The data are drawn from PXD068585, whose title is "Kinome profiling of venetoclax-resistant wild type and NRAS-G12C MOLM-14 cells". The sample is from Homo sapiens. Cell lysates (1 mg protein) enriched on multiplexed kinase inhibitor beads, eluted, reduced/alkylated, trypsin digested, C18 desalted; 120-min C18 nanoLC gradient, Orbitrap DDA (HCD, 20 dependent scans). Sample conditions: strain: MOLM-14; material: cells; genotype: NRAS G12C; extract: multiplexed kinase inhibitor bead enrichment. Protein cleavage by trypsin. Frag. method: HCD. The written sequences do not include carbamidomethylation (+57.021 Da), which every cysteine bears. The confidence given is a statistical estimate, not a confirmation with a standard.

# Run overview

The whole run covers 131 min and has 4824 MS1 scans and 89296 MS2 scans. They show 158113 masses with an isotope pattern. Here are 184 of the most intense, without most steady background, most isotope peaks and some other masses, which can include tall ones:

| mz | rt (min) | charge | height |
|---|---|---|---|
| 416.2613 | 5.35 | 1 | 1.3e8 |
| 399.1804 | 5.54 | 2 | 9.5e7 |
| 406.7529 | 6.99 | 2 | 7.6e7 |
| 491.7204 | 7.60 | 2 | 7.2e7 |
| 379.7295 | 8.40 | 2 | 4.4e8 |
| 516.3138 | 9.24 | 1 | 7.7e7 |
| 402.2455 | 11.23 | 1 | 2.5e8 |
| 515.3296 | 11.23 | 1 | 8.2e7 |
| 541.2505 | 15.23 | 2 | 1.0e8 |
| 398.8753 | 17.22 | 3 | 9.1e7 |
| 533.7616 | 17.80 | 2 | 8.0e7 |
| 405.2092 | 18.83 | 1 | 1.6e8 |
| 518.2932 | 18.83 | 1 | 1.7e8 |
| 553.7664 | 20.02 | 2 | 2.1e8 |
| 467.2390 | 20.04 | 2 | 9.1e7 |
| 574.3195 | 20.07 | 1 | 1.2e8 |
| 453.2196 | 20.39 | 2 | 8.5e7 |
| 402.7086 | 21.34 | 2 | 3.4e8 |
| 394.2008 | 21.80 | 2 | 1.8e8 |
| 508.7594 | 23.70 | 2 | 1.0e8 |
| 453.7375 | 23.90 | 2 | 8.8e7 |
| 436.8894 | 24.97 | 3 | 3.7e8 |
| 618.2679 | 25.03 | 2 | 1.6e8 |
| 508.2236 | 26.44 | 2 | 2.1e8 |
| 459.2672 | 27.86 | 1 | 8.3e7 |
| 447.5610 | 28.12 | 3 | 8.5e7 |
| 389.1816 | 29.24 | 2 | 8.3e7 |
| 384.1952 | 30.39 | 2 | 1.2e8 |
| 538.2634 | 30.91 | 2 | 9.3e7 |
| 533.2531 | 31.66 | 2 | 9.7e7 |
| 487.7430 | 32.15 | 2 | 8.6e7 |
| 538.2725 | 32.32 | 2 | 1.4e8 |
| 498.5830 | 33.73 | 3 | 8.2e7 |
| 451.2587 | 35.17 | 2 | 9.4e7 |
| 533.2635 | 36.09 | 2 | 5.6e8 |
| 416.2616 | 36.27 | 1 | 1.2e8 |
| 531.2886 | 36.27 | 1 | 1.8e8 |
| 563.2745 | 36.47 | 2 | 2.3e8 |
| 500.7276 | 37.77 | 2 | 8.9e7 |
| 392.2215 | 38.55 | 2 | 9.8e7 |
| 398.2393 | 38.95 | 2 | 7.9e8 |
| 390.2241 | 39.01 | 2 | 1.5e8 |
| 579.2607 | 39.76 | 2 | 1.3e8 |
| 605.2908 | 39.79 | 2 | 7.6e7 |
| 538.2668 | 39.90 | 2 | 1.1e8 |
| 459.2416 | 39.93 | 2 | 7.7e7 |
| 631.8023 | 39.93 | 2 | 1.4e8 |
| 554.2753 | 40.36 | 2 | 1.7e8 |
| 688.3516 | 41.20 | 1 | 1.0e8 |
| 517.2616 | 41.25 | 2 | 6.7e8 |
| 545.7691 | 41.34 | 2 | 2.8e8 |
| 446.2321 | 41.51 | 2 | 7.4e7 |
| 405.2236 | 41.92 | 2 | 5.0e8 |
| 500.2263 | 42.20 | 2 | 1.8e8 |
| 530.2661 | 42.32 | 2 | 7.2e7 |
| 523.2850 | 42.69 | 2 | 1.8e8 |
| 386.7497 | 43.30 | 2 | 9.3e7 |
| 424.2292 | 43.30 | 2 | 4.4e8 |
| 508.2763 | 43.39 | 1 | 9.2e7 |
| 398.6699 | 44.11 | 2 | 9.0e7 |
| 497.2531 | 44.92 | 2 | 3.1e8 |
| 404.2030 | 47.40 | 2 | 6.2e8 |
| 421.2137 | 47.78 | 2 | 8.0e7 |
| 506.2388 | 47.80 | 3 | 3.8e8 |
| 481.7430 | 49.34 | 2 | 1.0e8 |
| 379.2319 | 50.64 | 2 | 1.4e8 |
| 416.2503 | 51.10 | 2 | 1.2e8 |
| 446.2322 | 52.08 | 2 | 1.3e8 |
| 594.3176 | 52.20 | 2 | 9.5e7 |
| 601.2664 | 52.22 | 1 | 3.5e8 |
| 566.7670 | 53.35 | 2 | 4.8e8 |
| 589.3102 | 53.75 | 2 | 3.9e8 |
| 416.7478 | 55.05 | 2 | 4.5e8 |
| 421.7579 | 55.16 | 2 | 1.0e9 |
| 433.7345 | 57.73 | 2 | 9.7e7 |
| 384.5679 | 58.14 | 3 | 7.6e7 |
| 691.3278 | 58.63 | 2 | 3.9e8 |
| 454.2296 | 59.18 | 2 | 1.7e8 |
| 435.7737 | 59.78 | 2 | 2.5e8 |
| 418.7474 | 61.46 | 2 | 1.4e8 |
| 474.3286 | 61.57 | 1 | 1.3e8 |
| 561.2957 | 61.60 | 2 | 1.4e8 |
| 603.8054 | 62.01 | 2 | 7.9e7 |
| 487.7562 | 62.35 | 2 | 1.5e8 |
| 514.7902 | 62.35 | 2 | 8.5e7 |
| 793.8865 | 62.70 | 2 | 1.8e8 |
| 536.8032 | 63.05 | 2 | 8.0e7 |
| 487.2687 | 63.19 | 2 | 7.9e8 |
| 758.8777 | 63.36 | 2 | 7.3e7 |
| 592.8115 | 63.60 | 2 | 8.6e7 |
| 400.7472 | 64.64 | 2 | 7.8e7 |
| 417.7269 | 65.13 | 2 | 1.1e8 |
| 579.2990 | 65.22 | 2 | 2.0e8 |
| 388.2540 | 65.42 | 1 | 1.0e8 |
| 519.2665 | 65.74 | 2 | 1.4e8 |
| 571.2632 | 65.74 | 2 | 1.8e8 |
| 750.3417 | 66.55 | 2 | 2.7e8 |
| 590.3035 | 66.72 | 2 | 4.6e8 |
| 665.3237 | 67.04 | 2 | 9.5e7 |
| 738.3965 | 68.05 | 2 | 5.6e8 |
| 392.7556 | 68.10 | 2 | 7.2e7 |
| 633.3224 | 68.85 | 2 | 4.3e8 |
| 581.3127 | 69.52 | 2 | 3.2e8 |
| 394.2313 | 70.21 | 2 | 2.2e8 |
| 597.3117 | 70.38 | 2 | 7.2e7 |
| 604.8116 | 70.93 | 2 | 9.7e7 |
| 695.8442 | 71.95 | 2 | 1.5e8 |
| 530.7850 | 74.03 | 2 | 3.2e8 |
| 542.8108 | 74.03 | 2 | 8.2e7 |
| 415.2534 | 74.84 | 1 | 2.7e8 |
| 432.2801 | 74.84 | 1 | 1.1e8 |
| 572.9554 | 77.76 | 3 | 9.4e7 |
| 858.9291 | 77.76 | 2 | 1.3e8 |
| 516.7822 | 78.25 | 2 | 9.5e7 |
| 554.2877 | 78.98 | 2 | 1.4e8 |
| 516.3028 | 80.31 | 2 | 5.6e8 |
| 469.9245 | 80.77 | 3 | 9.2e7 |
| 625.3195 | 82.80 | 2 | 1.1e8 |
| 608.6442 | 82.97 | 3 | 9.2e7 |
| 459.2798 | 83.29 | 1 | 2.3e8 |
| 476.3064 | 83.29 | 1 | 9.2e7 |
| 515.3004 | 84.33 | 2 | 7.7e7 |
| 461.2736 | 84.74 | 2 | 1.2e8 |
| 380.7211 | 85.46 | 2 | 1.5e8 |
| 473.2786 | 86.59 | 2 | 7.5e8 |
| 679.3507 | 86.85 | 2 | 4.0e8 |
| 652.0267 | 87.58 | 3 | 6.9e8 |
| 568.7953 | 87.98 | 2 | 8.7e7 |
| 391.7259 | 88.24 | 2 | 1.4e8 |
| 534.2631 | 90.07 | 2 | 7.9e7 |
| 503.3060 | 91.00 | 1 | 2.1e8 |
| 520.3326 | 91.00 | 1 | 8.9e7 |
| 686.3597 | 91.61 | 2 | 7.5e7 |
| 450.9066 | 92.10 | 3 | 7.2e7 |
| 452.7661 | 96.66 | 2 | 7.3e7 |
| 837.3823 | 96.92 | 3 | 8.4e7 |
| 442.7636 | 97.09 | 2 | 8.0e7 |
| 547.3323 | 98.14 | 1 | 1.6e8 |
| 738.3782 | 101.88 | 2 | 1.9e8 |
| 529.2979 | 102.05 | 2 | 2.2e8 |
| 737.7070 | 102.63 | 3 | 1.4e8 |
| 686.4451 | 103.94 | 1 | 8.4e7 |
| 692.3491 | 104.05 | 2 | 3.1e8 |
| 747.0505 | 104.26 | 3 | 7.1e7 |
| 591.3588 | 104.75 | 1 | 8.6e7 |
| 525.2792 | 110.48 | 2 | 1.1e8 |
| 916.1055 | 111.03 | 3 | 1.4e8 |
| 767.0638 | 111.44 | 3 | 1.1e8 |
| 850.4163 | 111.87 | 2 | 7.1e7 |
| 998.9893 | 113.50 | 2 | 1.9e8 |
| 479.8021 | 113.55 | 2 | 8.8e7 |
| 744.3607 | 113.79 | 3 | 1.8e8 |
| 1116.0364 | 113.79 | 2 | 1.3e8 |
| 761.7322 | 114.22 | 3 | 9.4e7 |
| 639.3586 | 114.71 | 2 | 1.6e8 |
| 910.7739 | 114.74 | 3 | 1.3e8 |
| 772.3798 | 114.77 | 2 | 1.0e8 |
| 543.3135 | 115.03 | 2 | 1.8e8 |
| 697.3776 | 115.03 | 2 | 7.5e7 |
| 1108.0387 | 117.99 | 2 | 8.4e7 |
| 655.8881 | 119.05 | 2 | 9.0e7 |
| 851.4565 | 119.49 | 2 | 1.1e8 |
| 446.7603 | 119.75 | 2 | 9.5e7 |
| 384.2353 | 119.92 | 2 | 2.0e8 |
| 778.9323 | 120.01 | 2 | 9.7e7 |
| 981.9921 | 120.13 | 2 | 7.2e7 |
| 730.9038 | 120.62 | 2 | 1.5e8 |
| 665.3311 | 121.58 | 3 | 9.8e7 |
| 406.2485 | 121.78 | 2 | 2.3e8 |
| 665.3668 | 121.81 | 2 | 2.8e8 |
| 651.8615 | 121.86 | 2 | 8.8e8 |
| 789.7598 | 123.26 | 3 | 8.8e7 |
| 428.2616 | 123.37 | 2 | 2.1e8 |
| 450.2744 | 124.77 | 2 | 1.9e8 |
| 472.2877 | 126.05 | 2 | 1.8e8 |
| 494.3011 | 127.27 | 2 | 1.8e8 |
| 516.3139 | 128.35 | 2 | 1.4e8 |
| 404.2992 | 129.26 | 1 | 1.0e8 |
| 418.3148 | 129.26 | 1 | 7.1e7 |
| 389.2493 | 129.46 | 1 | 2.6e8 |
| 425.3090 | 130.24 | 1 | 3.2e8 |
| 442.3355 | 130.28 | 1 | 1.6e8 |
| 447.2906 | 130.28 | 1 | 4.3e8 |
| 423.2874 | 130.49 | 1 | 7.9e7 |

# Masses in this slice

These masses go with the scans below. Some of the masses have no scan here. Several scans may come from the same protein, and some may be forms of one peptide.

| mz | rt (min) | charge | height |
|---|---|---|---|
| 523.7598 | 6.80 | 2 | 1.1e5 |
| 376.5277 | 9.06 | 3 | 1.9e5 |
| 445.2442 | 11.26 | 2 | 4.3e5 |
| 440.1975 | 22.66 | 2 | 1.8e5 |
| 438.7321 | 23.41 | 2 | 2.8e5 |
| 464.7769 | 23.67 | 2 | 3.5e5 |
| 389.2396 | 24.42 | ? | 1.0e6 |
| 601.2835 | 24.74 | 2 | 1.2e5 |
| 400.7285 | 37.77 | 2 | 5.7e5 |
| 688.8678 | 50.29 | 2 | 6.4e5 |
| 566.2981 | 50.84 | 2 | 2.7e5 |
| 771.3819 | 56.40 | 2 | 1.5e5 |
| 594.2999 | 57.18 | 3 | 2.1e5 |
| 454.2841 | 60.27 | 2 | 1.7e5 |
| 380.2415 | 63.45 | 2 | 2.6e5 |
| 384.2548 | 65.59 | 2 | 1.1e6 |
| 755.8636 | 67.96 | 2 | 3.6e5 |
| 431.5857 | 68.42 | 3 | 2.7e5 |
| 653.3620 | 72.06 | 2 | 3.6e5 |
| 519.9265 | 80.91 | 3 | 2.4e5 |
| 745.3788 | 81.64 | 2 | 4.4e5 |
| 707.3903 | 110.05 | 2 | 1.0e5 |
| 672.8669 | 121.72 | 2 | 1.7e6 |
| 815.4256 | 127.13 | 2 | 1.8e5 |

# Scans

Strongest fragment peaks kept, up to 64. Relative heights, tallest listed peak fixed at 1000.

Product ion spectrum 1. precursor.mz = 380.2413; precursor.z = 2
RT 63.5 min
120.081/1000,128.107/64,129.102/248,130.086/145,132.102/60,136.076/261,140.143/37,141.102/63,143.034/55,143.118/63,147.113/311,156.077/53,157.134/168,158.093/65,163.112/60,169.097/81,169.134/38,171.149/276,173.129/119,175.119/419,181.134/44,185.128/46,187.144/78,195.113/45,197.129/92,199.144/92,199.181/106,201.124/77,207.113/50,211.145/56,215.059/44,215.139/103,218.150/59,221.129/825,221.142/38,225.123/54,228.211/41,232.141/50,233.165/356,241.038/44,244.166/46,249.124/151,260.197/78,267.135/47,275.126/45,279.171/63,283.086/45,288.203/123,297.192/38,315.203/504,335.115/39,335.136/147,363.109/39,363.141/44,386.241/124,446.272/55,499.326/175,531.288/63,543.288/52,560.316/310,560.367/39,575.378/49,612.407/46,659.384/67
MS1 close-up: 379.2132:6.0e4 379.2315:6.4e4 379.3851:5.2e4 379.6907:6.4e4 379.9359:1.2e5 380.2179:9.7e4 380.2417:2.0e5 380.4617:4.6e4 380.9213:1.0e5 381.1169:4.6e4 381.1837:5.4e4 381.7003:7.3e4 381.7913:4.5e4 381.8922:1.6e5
Peptide candidates: {"FILAPAK": "99%"}
From: Prolyl 4-hydroxylase subunit alpha-1 (P4HA1, P13674)
Fragment ions: imm(F) at 120.081; y1-18 at 129.102; y1-17 at 130.086; y1 at 147.113; y2-17 at 201.124; y2 at 218.150; a2 at 233.165; y3-18 at 297.192; y3 at 315.203; y4 at 386.241; y5 at 499.326; y6 at 612.407

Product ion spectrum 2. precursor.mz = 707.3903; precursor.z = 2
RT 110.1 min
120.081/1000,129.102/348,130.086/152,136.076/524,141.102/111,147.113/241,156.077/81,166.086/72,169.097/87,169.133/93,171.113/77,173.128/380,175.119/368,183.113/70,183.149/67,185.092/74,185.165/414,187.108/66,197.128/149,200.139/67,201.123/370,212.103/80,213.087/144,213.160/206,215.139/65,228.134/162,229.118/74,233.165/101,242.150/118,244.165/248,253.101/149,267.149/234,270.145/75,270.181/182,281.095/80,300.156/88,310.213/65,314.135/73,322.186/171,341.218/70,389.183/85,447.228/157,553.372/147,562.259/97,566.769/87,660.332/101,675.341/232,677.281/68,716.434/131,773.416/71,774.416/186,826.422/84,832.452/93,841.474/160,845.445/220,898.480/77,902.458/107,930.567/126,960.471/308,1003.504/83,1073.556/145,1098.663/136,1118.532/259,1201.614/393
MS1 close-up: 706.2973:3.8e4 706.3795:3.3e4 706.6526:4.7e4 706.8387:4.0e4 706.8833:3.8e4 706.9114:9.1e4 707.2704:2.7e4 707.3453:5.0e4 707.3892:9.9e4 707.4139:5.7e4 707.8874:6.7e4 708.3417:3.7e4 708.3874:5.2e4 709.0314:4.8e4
Peptide candidates: {"LVGALDAVLDSNAR": "99%"}
From: TBC1 domain family member 8 (TBC1D8, O95759)
Fragment ions: y1 at 175.119; a2 at 185.165; b2 at 213.160; int(VGA) at 228.134; int(GAL) at 242.150; b3 at 270.181; int(ALD) at 300.156; b4 at 341.218; y4 at 447.228; y5 at 562.259; y6 at 675.341; y7 at 774.416; y8 at 845.445; y9 at 960.471; y10 at 1073.556; y12 at 1201.614

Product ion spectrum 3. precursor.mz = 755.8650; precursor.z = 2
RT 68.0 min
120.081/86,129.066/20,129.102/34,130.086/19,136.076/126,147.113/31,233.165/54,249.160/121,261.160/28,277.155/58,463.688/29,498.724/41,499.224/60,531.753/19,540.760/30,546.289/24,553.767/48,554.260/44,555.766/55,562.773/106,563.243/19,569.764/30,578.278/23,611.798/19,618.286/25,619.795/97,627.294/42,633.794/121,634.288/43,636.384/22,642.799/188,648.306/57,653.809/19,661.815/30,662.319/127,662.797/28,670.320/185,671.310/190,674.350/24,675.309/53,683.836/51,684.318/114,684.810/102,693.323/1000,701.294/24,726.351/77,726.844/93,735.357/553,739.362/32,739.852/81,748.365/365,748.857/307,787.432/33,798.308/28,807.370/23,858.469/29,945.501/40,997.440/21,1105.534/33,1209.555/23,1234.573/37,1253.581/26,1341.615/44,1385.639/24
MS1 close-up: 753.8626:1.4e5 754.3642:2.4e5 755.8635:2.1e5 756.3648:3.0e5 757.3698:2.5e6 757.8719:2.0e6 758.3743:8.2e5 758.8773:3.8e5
Peptide candidates: {"YLECSALQQDGVK": "90%"}
From: Rho-related GTP-binding protein RhoG (RHOG, P84095)
Fragment ions: y1-18 at 129.102; y1-17 at 130.086; imm(Y) at 136.076; y1 at 147.113; a2 at 249.160; b2 at 277.155; y5 at 546.289; y6 at 674.350; y7 at 787.432; y8 at 858.469; y9 at 945.501; y10 at 1105.534; y11 at 1234.573

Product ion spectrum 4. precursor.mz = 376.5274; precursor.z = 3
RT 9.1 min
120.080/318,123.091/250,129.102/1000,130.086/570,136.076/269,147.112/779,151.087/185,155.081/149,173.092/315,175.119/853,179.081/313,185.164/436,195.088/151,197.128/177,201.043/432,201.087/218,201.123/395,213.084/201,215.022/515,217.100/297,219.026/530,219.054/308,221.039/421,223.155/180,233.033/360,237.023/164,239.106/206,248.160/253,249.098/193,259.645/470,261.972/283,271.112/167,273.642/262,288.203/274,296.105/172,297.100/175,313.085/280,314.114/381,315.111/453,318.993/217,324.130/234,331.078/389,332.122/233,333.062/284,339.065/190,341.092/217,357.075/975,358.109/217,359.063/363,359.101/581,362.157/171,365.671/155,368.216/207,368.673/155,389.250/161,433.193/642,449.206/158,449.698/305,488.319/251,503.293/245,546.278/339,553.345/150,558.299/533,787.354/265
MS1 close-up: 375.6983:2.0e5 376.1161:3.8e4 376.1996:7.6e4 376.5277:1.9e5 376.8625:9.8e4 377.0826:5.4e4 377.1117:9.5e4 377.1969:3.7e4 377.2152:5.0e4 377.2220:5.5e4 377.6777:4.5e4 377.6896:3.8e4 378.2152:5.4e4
Peptide candidates: {"VLQGHEDTTK": "90%"}
From: TBC1 domain family member 8 (TBC1D8, O95759)
Fragment ions: y1-18 at 129.102; y1-17 at 130.086; y1 at 147.112; a2 at 185.164; y2 at 248.160; b5-17^2+ at 259.645; y6^2+ at 365.671; y8-18^2+ at 449.206; y8-17^2+ at 449.698; y7 at 787.354

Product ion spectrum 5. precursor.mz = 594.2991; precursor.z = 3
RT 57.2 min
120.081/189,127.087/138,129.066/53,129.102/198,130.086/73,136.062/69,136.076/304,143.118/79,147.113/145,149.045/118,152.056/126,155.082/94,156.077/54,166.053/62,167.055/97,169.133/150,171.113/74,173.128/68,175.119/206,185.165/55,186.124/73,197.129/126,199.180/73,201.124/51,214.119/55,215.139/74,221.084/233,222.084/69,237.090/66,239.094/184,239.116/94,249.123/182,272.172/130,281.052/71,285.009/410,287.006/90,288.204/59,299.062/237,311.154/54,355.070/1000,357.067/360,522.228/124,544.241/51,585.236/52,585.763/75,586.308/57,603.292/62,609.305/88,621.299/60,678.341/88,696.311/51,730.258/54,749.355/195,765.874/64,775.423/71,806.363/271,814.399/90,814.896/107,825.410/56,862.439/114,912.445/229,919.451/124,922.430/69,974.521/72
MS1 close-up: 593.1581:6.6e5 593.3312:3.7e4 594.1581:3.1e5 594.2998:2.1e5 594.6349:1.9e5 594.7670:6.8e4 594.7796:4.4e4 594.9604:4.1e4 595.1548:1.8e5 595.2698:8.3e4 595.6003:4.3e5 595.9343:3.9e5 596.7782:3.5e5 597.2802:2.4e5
Peptide candidates: {"HTPADVQLIGTDSQGNK": "90%"}
From: Tyrosine-protein kinase ABL2 (ABL2, P42684)
Fragment ions: y1-18 at 129.102; y1-17 at 130.086; y1 at 147.113; b2 at 239.116; b6^2+ at 311.154; b5 at 522.228; b6-18 at 603.292; b6 at 621.299; b7 at 749.355; y8 at 806.363; b8 at 862.439; y9 at 919.451

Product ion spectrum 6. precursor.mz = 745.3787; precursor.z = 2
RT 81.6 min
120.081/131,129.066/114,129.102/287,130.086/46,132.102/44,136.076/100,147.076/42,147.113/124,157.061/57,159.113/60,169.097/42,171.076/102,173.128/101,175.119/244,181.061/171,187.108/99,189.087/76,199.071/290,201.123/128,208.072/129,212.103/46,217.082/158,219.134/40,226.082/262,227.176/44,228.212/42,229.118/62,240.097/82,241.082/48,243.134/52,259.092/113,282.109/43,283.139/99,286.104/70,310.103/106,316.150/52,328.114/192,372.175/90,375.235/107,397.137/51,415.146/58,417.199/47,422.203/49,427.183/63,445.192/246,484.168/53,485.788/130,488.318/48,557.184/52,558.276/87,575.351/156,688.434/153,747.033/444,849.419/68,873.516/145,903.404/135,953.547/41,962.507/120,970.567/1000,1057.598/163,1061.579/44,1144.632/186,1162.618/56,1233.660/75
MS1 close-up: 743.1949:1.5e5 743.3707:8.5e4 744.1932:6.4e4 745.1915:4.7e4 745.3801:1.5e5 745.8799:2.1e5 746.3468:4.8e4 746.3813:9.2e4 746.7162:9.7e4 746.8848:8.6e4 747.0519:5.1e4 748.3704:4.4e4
Peptide candidates: {"ESESSPGQLSISLR": "99%"}
From: Tyrosine-protein kinase ABL2 (ABL2, P42684)
Fragment ions: int(LS-28) at 173.128; y1 at 175.119; a2 at 189.087; b2-18 at 199.071; int(LS) at 201.123; b2 at 217.082; int(PGQ) at 283.139; b3-18 at 328.114; y3 at 375.235; b4-18 at 415.146; y9^2+ at 485.788; y4 at 488.318; y5 at 575.351; y6 at 688.434; y8 at 873.516; y9-17 at 953.547; y9 at 970.567; y10 at 1057.598; y11 at 1144.632

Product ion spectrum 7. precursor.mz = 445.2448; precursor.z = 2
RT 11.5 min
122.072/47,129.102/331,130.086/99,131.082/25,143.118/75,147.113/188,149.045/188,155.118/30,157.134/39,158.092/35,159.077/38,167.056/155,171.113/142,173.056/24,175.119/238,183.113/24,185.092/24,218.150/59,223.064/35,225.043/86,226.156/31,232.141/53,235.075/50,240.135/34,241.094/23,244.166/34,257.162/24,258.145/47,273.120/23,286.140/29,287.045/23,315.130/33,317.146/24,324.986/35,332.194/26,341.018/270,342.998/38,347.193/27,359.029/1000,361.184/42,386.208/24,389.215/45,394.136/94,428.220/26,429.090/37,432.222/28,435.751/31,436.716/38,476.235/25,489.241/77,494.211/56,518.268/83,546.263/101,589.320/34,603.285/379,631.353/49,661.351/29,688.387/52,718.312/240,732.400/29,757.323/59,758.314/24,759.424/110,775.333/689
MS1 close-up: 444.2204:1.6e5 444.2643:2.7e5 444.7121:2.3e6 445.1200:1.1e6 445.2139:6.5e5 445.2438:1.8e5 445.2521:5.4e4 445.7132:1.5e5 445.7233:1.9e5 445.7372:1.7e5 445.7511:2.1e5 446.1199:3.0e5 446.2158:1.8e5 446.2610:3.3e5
Peptide candidates: no reliable match

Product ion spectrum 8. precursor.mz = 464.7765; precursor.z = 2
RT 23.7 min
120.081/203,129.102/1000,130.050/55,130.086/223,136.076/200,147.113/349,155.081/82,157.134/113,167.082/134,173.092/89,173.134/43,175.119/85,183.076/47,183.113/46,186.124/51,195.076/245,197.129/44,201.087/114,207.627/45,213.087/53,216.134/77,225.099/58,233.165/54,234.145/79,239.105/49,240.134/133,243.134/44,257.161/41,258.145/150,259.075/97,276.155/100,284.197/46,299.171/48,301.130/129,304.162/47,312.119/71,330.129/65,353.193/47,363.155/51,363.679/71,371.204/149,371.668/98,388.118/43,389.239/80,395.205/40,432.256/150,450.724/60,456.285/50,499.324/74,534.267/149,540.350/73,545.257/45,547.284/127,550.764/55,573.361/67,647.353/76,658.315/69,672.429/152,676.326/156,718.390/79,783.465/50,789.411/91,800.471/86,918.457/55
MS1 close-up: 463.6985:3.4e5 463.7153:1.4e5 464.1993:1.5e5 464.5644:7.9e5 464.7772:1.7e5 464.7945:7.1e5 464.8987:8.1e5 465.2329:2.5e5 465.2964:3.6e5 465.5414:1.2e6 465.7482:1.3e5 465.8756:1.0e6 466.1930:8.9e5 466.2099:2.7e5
Peptide candidates: {"KSDVPGVVK": "75%"}
From: Isoform 2 of 5'-AMP-activated protein kinase catalytic subunit alpha-1 (PRKAA1, Q13131-2), if the peptide is right
Fragment ions: y1-18 at 129.102; y1-17 at 130.086; y1 at 147.113; b2 at 216.134; y5 at 499.324
Apparently also in the isolation window: KQVAIIEK (2+, m/z 464.79): b2 at 257.161; y2 at 276.155; y3 at 389.239; b5 at 540.350; y5 at 573.361; y6 at 672.429

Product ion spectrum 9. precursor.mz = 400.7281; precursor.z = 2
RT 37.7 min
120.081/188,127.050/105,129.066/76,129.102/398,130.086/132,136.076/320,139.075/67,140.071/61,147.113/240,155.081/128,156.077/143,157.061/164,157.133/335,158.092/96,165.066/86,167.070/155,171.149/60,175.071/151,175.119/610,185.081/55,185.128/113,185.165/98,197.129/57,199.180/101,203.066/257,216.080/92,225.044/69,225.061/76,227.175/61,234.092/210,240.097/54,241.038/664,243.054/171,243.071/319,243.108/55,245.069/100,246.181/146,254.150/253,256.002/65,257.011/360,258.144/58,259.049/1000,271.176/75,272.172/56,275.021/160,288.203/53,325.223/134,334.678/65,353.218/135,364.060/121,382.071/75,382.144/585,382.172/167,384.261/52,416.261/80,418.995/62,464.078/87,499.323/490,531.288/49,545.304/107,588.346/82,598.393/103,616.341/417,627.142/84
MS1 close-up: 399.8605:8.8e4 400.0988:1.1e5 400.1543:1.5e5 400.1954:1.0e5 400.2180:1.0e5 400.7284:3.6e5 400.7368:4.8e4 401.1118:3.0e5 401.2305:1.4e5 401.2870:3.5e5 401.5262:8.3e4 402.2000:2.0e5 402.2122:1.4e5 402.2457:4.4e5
Peptide candidates: {"SDVPGVVK": "90%"}
From: Isoform 2 of 5'-AMP-activated protein kinase catalytic subunit alpha-1 (PRKAA1, Q13131-2)
Fragment ions: y1-18 at 129.102; y1-17 at 130.086; y1 at 147.113; a2 at 175.071; b2 at 203.066; y2 at 246.181; y4-18 at 384.261; y5 at 499.323; y6 at 598.393

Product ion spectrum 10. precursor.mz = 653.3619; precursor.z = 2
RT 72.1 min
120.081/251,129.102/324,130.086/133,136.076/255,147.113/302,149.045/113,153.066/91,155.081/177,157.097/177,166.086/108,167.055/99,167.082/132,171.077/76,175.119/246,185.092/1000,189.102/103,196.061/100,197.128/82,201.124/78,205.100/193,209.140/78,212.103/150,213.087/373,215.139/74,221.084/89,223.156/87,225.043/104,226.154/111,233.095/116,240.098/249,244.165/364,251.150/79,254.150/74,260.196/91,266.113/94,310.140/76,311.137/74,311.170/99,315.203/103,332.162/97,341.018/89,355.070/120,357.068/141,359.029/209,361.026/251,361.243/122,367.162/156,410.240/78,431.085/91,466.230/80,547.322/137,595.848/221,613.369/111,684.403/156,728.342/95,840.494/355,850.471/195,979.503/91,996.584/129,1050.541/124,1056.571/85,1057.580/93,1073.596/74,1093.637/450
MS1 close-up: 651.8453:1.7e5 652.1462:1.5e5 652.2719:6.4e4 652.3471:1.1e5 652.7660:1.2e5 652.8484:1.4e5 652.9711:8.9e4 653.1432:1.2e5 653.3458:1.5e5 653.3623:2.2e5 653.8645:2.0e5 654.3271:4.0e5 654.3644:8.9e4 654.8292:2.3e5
Peptide candidates: {"DPPGVGVAGVAAAPK": "99%"}
From: Tyrosine-protein kinase ABL2 (ABL2, P42684)
Fragment ions: y1-18 at 129.102; y1-17 at 130.086; y1 at 147.113; int(PG) at 155.081; int(GV) at 157.097; a2 at 185.092; b2 at 213.087; y2-18 at 226.154; y2 at 244.165; int(PGV) at 254.150; b3 at 310.140; int(PGVG) at 311.170; y3 at 315.203; b4 at 367.162; int(PGVGV) at 410.240; b5 at 466.230; y13^2+ at 547.322; y14^2+ at 595.848; y7 at 613.369; y8 at 684.403; y10 at 840.494; y12 at 996.584; y13 at 1093.637

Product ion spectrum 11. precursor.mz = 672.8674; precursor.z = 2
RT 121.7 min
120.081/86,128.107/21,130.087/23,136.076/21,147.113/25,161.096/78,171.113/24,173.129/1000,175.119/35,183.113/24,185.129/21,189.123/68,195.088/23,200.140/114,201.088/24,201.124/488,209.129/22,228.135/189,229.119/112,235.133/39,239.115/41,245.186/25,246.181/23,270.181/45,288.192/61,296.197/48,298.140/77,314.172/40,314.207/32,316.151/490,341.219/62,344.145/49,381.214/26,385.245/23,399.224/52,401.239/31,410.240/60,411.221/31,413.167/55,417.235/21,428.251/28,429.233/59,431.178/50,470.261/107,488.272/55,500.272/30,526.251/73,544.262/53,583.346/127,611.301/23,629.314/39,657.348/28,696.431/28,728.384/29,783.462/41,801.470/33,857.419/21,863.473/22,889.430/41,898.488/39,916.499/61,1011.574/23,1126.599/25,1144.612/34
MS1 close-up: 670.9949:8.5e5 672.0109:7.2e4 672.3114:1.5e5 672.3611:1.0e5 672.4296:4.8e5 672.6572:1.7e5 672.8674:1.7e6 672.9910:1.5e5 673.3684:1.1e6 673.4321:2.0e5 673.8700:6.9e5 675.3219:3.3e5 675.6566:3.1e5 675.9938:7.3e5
Peptide candidates: {"DISIDAEIEIVK": "45%", "DIISDAEIEIVK": "30%"}
The peaks leave doubt about the order of one residue pair.
Fragment ions under the best match: y1-17 at 130.087; y1 at 147.113; a2 at 201.124; b2 at 229.119; y2 at 246.181; int(ISI-18) at 296.197; b3-18 at 298.140; int(AEI) at 314.172; int(ISI) at 314.207; b3 at 316.151; y7^2+ at 401.239; b4-18 at 411.221; b4 at 429.233; b5-18 at 526.251; b5 at 544.262; y7-18 at 783.462; y7 at 801.470; b8 at 857.419; y8-18 at 898.488; y8 at 916.499; y9-18 at 1011.574

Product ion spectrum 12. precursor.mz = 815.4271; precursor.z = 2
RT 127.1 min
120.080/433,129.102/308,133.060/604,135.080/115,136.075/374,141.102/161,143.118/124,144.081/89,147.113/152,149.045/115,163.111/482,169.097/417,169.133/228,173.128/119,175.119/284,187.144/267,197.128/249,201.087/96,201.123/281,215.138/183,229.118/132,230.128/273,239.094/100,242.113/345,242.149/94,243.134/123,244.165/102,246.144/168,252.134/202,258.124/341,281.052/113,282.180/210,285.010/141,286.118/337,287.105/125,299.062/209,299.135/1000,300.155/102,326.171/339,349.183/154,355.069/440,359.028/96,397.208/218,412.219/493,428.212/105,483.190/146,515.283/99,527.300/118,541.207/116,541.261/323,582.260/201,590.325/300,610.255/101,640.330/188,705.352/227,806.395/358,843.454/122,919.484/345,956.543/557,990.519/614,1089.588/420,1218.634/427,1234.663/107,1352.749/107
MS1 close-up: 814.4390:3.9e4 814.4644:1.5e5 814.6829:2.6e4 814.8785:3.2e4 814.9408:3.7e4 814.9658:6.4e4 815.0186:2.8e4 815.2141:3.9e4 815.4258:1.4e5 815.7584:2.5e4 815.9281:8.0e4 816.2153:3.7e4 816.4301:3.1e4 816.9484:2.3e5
Peptide candidates: {"[Acetyl]-AQGLEVALTDLQSSR": "99%"}
From: Protein-glutamine gamma-glutamyltransferase 5 (TGM5, O43548)
Fragment ions: y1 at 175.119; b2 at 242.113; b3 at 299.135; int(GLE) at 300.155; y3 at 349.183; b4 at 412.219; int(QGLE) at 428.212; b5 at 541.261; y5 at 590.325; b6 at 640.330; y6 at 705.352; y7 at 806.395; y8 at 919.484; y9 at 990.519; y10 at 1089.588; y11 at 1218.634

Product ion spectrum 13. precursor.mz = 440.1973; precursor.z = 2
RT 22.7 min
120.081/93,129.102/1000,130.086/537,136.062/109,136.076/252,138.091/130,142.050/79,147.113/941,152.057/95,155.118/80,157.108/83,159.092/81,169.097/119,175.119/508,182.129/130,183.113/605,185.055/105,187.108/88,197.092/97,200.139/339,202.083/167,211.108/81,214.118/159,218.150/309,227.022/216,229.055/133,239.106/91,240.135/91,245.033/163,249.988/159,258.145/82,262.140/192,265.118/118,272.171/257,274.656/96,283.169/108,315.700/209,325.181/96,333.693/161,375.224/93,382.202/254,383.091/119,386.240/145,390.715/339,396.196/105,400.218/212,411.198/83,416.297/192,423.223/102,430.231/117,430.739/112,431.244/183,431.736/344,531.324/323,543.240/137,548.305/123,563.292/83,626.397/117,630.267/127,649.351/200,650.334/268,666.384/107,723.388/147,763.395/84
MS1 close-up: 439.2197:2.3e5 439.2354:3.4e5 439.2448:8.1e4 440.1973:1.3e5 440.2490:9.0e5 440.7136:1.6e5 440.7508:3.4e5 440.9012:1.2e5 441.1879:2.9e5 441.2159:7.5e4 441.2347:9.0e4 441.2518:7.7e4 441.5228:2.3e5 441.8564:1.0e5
Peptide candidates: {"DNSGMIDK": "95%"}
From: Programmed cell death protein 6 (PDCD6, O75340)
Fragment ions: y1-18 at 129.102; y1-17 at 130.086; y1 at 147.113; a2 at 202.083; y2 at 262.140; y3 at 375.224; y5 at 563.292

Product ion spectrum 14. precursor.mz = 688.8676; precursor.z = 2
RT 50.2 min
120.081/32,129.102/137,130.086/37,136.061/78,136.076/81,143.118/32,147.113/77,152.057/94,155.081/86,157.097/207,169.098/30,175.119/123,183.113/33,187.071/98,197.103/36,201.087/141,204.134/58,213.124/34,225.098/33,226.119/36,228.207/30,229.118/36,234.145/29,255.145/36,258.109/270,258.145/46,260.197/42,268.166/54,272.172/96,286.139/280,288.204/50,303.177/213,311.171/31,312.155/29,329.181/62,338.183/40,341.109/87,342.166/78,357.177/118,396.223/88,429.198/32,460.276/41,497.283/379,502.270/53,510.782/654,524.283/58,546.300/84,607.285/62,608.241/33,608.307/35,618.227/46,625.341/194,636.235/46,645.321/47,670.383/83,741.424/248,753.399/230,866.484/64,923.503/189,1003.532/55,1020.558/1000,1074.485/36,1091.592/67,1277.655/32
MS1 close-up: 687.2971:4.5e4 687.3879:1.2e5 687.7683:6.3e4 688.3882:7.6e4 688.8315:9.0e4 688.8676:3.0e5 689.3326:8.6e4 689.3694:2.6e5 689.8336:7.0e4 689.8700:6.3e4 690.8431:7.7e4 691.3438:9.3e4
Peptide candidates: {"VGEAPGLQQPQPR": "99%"}
From: Tyrosine-protein kinase ABL2 (ABL2, P42684)
Fragment ions: a2 at 129.102; int(PG) at 155.081; b2 at 157.097; int(AP) at 169.098; y1 at 175.119; int(GE) at 187.071; int(EA) at 201.087; int(QP) at 226.119; y2-17 at 255.145; int(GEA) at 258.109; a3 at 258.145; int(PGL) at 268.166; y2 at 272.172; b3 at 286.139; a4 at 329.181; b4 at 357.177; int(PGLQ) at 396.223; y4 at 497.283; y9-17^2+ at 502.270; y9^2+ at 510.782; int(PGLQQ) at 524.283; y10^2+ at 546.300; y5 at 625.341; y6 at 753.399; y7 at 866.484; y8 at 923.503; y9-17 at 1003.532; y9 at 1020.558; y10 at 1091.592; y12 at 1277.655

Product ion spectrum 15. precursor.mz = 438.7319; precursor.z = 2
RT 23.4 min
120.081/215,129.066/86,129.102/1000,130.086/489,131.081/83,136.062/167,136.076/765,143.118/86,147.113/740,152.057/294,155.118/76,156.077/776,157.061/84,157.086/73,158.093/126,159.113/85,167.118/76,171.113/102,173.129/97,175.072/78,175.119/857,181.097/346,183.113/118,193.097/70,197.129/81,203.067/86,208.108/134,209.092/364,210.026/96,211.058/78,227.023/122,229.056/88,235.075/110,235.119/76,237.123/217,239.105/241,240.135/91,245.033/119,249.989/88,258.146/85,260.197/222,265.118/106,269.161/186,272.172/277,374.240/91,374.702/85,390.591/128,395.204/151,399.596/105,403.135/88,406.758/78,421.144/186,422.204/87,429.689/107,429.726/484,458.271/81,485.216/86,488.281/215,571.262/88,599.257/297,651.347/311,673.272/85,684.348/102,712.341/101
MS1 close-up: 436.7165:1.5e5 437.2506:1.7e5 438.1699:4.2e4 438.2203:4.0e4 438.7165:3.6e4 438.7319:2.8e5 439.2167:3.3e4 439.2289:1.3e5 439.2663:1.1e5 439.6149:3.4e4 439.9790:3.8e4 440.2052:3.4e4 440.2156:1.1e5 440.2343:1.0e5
Peptide candidates: {"QPYNNLK": "99%"}
From: Cyclin-dependent kinase 10 (CDK10, Q15131)
Fragment ions: y1-18 at 129.102; y1-17 at 130.086; imm(Y) at 136.076; y1 at 147.113; b2-18 at 208.108; b2-17 at 209.092; y2 at 260.197; y3 at 374.240; y6^2+ at 374.702; precursor-18^2+ at 429.726; b4-18 at 485.216; y4 at 488.281; b5-18 at 599.257; y5 at 651.347; b6-18 at 712.341

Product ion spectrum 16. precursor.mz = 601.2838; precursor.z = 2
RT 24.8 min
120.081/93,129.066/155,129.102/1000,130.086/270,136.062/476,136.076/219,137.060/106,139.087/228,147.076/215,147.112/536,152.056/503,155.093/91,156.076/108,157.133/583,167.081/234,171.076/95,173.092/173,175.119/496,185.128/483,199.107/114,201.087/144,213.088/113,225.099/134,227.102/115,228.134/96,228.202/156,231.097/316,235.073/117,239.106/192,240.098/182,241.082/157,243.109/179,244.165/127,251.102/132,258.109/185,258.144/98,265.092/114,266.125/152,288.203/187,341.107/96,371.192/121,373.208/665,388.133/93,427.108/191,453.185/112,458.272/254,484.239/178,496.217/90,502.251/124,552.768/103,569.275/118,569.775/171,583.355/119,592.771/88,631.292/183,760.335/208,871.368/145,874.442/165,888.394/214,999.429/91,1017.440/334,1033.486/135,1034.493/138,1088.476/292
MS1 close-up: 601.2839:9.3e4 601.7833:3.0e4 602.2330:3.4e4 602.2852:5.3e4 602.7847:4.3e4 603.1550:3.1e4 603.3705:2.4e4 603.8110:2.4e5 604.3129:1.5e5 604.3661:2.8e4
Peptide candidates: {"LAEQEEEPEK": "99%"}
From: TBC1 domain family member 8 (TBC1D8, O95759)
Fragment ions: y1-18 at 129.102; y1-17 at 130.086; y1 at 147.112; a2 at 157.133; b2 at 185.128; y2-18 at 258.144; y3 at 373.208; int(EEE) at 388.133; y4-18 at 484.239; y4 at 502.251; precursor-17^2+ at 592.771; y5 at 631.292; y6 at 760.335; y7-17 at 871.368; y7 at 888.394; y8-18 at 999.429; y8 at 1017.440; y9 at 1088.476

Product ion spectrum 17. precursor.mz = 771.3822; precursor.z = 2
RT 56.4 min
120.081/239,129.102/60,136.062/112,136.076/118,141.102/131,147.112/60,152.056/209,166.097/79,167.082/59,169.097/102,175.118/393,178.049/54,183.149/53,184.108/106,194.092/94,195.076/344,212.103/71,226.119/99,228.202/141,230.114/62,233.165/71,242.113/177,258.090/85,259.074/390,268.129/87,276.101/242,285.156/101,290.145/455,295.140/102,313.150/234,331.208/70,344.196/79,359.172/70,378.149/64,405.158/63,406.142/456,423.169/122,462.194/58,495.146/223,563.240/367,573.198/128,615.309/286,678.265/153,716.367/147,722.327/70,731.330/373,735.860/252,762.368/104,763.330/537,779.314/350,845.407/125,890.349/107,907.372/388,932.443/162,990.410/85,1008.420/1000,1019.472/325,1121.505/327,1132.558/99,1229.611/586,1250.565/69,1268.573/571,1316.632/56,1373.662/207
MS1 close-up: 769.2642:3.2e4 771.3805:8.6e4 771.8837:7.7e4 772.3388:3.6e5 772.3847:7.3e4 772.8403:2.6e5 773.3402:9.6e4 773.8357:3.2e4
Peptide candidates: {"APGSPLSSEGAAGEGVR": "99%"}
From: CapZ-interacting protein (RCSD1, Q6JBY9)
Fragment ions: a2 at 141.102; b2 at 169.097; y1 at 175.118; b3 at 226.119; int(PGS) at 242.113; a4 at 285.156; b4-18 at 295.140; b4 at 313.150; y3 at 331.208; y13^2+ at 615.309; y8 at 716.367; y16^2+ at 735.860; precursor-18^2+ at 762.368; y9 at 845.407; y10 at 932.443; y11 at 1019.472; y12 at 1132.558; y13 at 1229.611; b15-18 at 1250.565; b15 at 1268.573; y14 at 1316.632; y15 at 1373.662
Apparently also in the isolation window: QM[Oxidation]FLTQTDTGDDR (2+, m/z 772.34): b2 at 276.101; y2 at 290.145; b3 at 423.169; y4 at 462.194; y5 at 563.240; y6 at 678.265; y7 at 779.314; y8 at 907.372; y9 at 1008.420; y10 at 1121.505

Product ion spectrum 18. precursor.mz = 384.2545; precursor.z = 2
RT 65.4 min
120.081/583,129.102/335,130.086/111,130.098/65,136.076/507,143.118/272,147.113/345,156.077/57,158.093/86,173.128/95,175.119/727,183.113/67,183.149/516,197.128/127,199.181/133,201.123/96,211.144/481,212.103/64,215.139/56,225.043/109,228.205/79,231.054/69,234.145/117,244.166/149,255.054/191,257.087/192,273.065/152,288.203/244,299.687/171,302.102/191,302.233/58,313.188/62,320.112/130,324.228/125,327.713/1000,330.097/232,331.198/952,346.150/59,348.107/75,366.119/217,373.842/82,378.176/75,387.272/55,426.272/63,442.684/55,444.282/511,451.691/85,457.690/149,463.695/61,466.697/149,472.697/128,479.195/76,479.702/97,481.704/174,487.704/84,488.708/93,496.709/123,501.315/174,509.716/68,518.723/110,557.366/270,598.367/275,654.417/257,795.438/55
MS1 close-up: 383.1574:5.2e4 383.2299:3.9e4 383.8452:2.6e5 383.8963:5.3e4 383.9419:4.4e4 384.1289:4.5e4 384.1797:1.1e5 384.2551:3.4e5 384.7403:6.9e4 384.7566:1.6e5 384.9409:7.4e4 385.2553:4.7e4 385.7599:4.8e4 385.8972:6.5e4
Peptide candidates: {"LPLLSPK": "50%", "LPILPSK": "40%"}
Different peptides fit this precursor.
Fragment ions under the best match: y1-18 at 129.102; y1-17 at 130.086; y1 at 147.113; a2 at 183.149; b2 at 211.144; y2 at 244.166; y3-18 at 313.188; b3 at 324.228; y6^2+ at 327.713; y3 at 331.198; y4-18 at 426.272; y4 at 444.282; y5 at 557.366; y6 at 654.417

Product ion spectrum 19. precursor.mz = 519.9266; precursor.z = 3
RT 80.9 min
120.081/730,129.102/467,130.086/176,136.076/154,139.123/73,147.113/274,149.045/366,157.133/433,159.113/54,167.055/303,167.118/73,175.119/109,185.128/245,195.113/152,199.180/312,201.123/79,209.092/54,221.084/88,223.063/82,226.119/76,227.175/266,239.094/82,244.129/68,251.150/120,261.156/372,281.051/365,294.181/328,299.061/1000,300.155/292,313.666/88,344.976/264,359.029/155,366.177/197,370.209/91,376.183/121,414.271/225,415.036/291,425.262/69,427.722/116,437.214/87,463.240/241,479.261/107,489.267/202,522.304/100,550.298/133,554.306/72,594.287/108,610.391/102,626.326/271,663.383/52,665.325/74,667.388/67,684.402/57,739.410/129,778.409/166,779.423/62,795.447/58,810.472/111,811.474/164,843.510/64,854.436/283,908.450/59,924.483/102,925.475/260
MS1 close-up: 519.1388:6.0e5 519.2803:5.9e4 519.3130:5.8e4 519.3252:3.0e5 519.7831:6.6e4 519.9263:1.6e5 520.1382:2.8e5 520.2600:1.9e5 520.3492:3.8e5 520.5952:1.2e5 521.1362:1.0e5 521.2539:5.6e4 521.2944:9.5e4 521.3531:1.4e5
Peptide candidates: {"FGDQSVEQIEHLR": "90%"}
From: TBC1 domain family member 8 (TBC1D8, O95759)
Fragment ions: imm(F) at 120.081; y1 at 175.119; y3 at 425.262; y4 at 554.306; y5 at 667.388; y6 at 795.447; y7 at 924.483

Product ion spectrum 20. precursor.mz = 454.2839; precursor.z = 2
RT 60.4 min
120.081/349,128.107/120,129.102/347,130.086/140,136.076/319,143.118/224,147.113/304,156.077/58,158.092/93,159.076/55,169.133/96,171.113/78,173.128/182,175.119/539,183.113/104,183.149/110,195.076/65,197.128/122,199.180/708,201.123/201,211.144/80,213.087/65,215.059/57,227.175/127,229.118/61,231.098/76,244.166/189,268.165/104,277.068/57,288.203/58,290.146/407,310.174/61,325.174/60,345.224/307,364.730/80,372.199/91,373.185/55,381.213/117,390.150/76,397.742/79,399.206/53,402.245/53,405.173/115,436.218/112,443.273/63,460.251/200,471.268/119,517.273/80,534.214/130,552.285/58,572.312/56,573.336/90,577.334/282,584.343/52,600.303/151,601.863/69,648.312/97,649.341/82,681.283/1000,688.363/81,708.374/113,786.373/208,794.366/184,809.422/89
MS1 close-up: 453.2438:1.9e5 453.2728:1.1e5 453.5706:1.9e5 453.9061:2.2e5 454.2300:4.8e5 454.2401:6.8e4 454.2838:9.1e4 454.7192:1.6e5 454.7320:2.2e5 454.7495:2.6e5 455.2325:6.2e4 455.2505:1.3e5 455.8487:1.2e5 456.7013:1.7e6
Peptide candidates: no reliable match

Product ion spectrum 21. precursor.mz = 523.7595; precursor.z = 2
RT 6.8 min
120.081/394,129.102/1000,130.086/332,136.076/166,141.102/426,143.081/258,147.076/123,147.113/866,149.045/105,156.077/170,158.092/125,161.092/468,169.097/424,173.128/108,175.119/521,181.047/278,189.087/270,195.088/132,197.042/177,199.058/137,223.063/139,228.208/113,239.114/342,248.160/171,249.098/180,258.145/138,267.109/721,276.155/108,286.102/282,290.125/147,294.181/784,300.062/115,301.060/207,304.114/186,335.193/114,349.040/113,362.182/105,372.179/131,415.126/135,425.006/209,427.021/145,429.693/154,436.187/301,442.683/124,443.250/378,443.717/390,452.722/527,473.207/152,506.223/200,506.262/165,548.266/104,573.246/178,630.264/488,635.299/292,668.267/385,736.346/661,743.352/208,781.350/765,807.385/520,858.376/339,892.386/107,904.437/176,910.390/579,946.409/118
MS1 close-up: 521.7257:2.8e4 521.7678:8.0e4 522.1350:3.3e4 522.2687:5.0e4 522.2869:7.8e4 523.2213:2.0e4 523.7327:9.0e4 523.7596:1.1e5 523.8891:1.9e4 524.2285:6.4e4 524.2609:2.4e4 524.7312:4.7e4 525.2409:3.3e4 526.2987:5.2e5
Peptide candidates: {"AAPATSEGQSK": "98%"}
From: Cyclin-dependent kinase 10 (CDK10, Q15131)
Fragment ions: y1-18 at 129.102; y1-17 at 130.086; b2 at 143.081; y1 at 147.113; y9-18^2+ at 443.717; y9^2+ at 452.722; y5 at 548.266; y6 at 635.299; y7 at 736.346; y8 at 807.385; y9 at 904.437

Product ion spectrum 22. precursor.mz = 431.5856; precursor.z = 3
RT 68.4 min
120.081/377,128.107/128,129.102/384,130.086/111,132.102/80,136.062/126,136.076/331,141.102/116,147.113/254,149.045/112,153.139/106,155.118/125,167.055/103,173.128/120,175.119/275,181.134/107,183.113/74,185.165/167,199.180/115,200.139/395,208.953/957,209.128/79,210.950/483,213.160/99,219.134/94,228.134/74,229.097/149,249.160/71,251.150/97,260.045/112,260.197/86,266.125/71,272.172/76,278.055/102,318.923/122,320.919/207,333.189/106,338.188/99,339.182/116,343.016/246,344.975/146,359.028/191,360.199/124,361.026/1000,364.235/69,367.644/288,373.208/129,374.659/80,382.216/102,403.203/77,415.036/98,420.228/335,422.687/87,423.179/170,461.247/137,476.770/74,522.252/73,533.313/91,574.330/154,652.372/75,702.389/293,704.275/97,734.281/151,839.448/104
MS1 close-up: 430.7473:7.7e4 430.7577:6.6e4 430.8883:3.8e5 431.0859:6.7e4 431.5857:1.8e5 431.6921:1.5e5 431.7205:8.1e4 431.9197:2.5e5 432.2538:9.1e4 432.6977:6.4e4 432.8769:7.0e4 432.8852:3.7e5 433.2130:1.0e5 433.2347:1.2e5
Peptide candidates: {"NILLHQLQSAR": "99%"}
From: 2'-5'-oligoadenylate synthase 2 (OAS2, P29728)
Fragment ions: y1 at 175.119; a2 at 200.139; b2 at 228.134; y3 at 333.189; y7^2+ at 420.228; y4 at 461.247; y8^2+ at 476.770; y9^2+ at 533.313; y5 at 574.330; y6 at 702.389; y7 at 839.448

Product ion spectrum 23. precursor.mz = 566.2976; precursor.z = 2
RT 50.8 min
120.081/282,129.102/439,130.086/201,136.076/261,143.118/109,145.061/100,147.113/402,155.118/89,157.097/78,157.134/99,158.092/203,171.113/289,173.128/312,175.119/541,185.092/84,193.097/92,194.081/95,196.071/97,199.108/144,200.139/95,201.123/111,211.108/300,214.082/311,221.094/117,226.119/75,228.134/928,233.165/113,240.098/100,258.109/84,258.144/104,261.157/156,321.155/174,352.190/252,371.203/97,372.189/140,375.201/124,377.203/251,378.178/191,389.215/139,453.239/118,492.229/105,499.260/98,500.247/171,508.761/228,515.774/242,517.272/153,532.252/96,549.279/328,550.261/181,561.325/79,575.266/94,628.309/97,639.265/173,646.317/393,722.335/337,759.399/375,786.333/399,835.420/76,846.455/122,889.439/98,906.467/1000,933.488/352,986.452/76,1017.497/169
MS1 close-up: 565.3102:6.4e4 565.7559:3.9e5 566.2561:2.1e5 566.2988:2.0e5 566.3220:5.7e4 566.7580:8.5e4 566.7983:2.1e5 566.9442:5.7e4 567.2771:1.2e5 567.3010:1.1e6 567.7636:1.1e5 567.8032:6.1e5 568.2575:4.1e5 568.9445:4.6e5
Peptide candidates: {"TPSGDLAITEK": "99%"}
From: Tyrosine-protein kinase ABL2 (ABL2, P42684)
Fragment ions: y1-18 at 129.102; y1-17 at 130.086; y1 at 147.113; a2 at 171.113; b2 at 199.108; a3 at 258.144; y3 at 377.203; y10^2+ at 515.774; y5 at 561.325; y8 at 846.455; y9 at 933.488

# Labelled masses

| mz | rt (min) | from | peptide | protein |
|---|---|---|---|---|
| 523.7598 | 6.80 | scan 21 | AAPATSEGQSK | CDK10 |
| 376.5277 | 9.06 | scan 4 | VLQGHEDTTK | TBC1D8 |
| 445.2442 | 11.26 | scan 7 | unassigned | - |
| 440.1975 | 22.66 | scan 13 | DNSGMIDK | PDCD6 |
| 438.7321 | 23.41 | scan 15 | QPYNNLK | CDK10 |
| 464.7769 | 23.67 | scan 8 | KSDVPGVVK (uncertain) | PRKAA1, if the peptide is right |
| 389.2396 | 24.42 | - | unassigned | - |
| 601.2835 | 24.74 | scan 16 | LAEQEEEPEK | TBC1D8 |
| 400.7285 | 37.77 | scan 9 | SDVPGVVK | PRKAA1 |
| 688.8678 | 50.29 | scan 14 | VGEAPGLQQPQPR | ABL2 |
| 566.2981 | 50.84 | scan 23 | TPSGDLAITEK | ABL2 |
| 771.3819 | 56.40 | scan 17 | APGSPLSSEGAAGEGVR | RCSD1 |
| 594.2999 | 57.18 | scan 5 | HTPADVQLIGTDSQGNK | ABL2 |
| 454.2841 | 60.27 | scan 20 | unassigned | - |
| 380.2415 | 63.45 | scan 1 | FILAPAK | P4HA1 |
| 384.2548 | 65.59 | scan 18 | LPLLSPK (only a guess) | - |
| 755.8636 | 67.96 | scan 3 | YLECSALQQDGVK | RHOG |
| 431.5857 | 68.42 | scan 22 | NILLHQLQSAR | OAS2 |
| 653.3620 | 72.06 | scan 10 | DPPGVGVAGVAAAPK | ABL2 |
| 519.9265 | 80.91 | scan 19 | FGDQSVEQIEHLR | TBC1D8 |
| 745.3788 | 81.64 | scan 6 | ESESSPGQLSISLR | ABL2 |
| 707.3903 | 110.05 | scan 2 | LVGALDAVLDSNAR | TBC1D8 |
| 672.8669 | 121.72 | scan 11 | DISIDAEIEIVK (only a guess) | - |
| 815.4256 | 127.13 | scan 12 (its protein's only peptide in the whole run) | [Acetyl]-AQGLEVALTDLQSSR | TGM5 (rests on one peptide) |

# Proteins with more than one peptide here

- Scans 2, 4, 16 and 19: 4 peptides of TBC1 domain family member 8 (TBC1D8, O95759). These scans cover residues 45-58, 130-139, 771-783 and 790-799 of its 1140 residues.
- Scans 5, 6, 10, 14 and 23: 5 peptides of Tyrosine-protein kinase ABL2 (ABL2, P42684). These scans cover residues 8-20, 199-212, 864-889 and 941-957 of its 1182 residues.
- Scans 15 and 21: 2 peptides of Cyclin-dependent kinase 10 (CDK10, Q15131). These scans cover residues 280-286 and 346-356 of its 360 residues.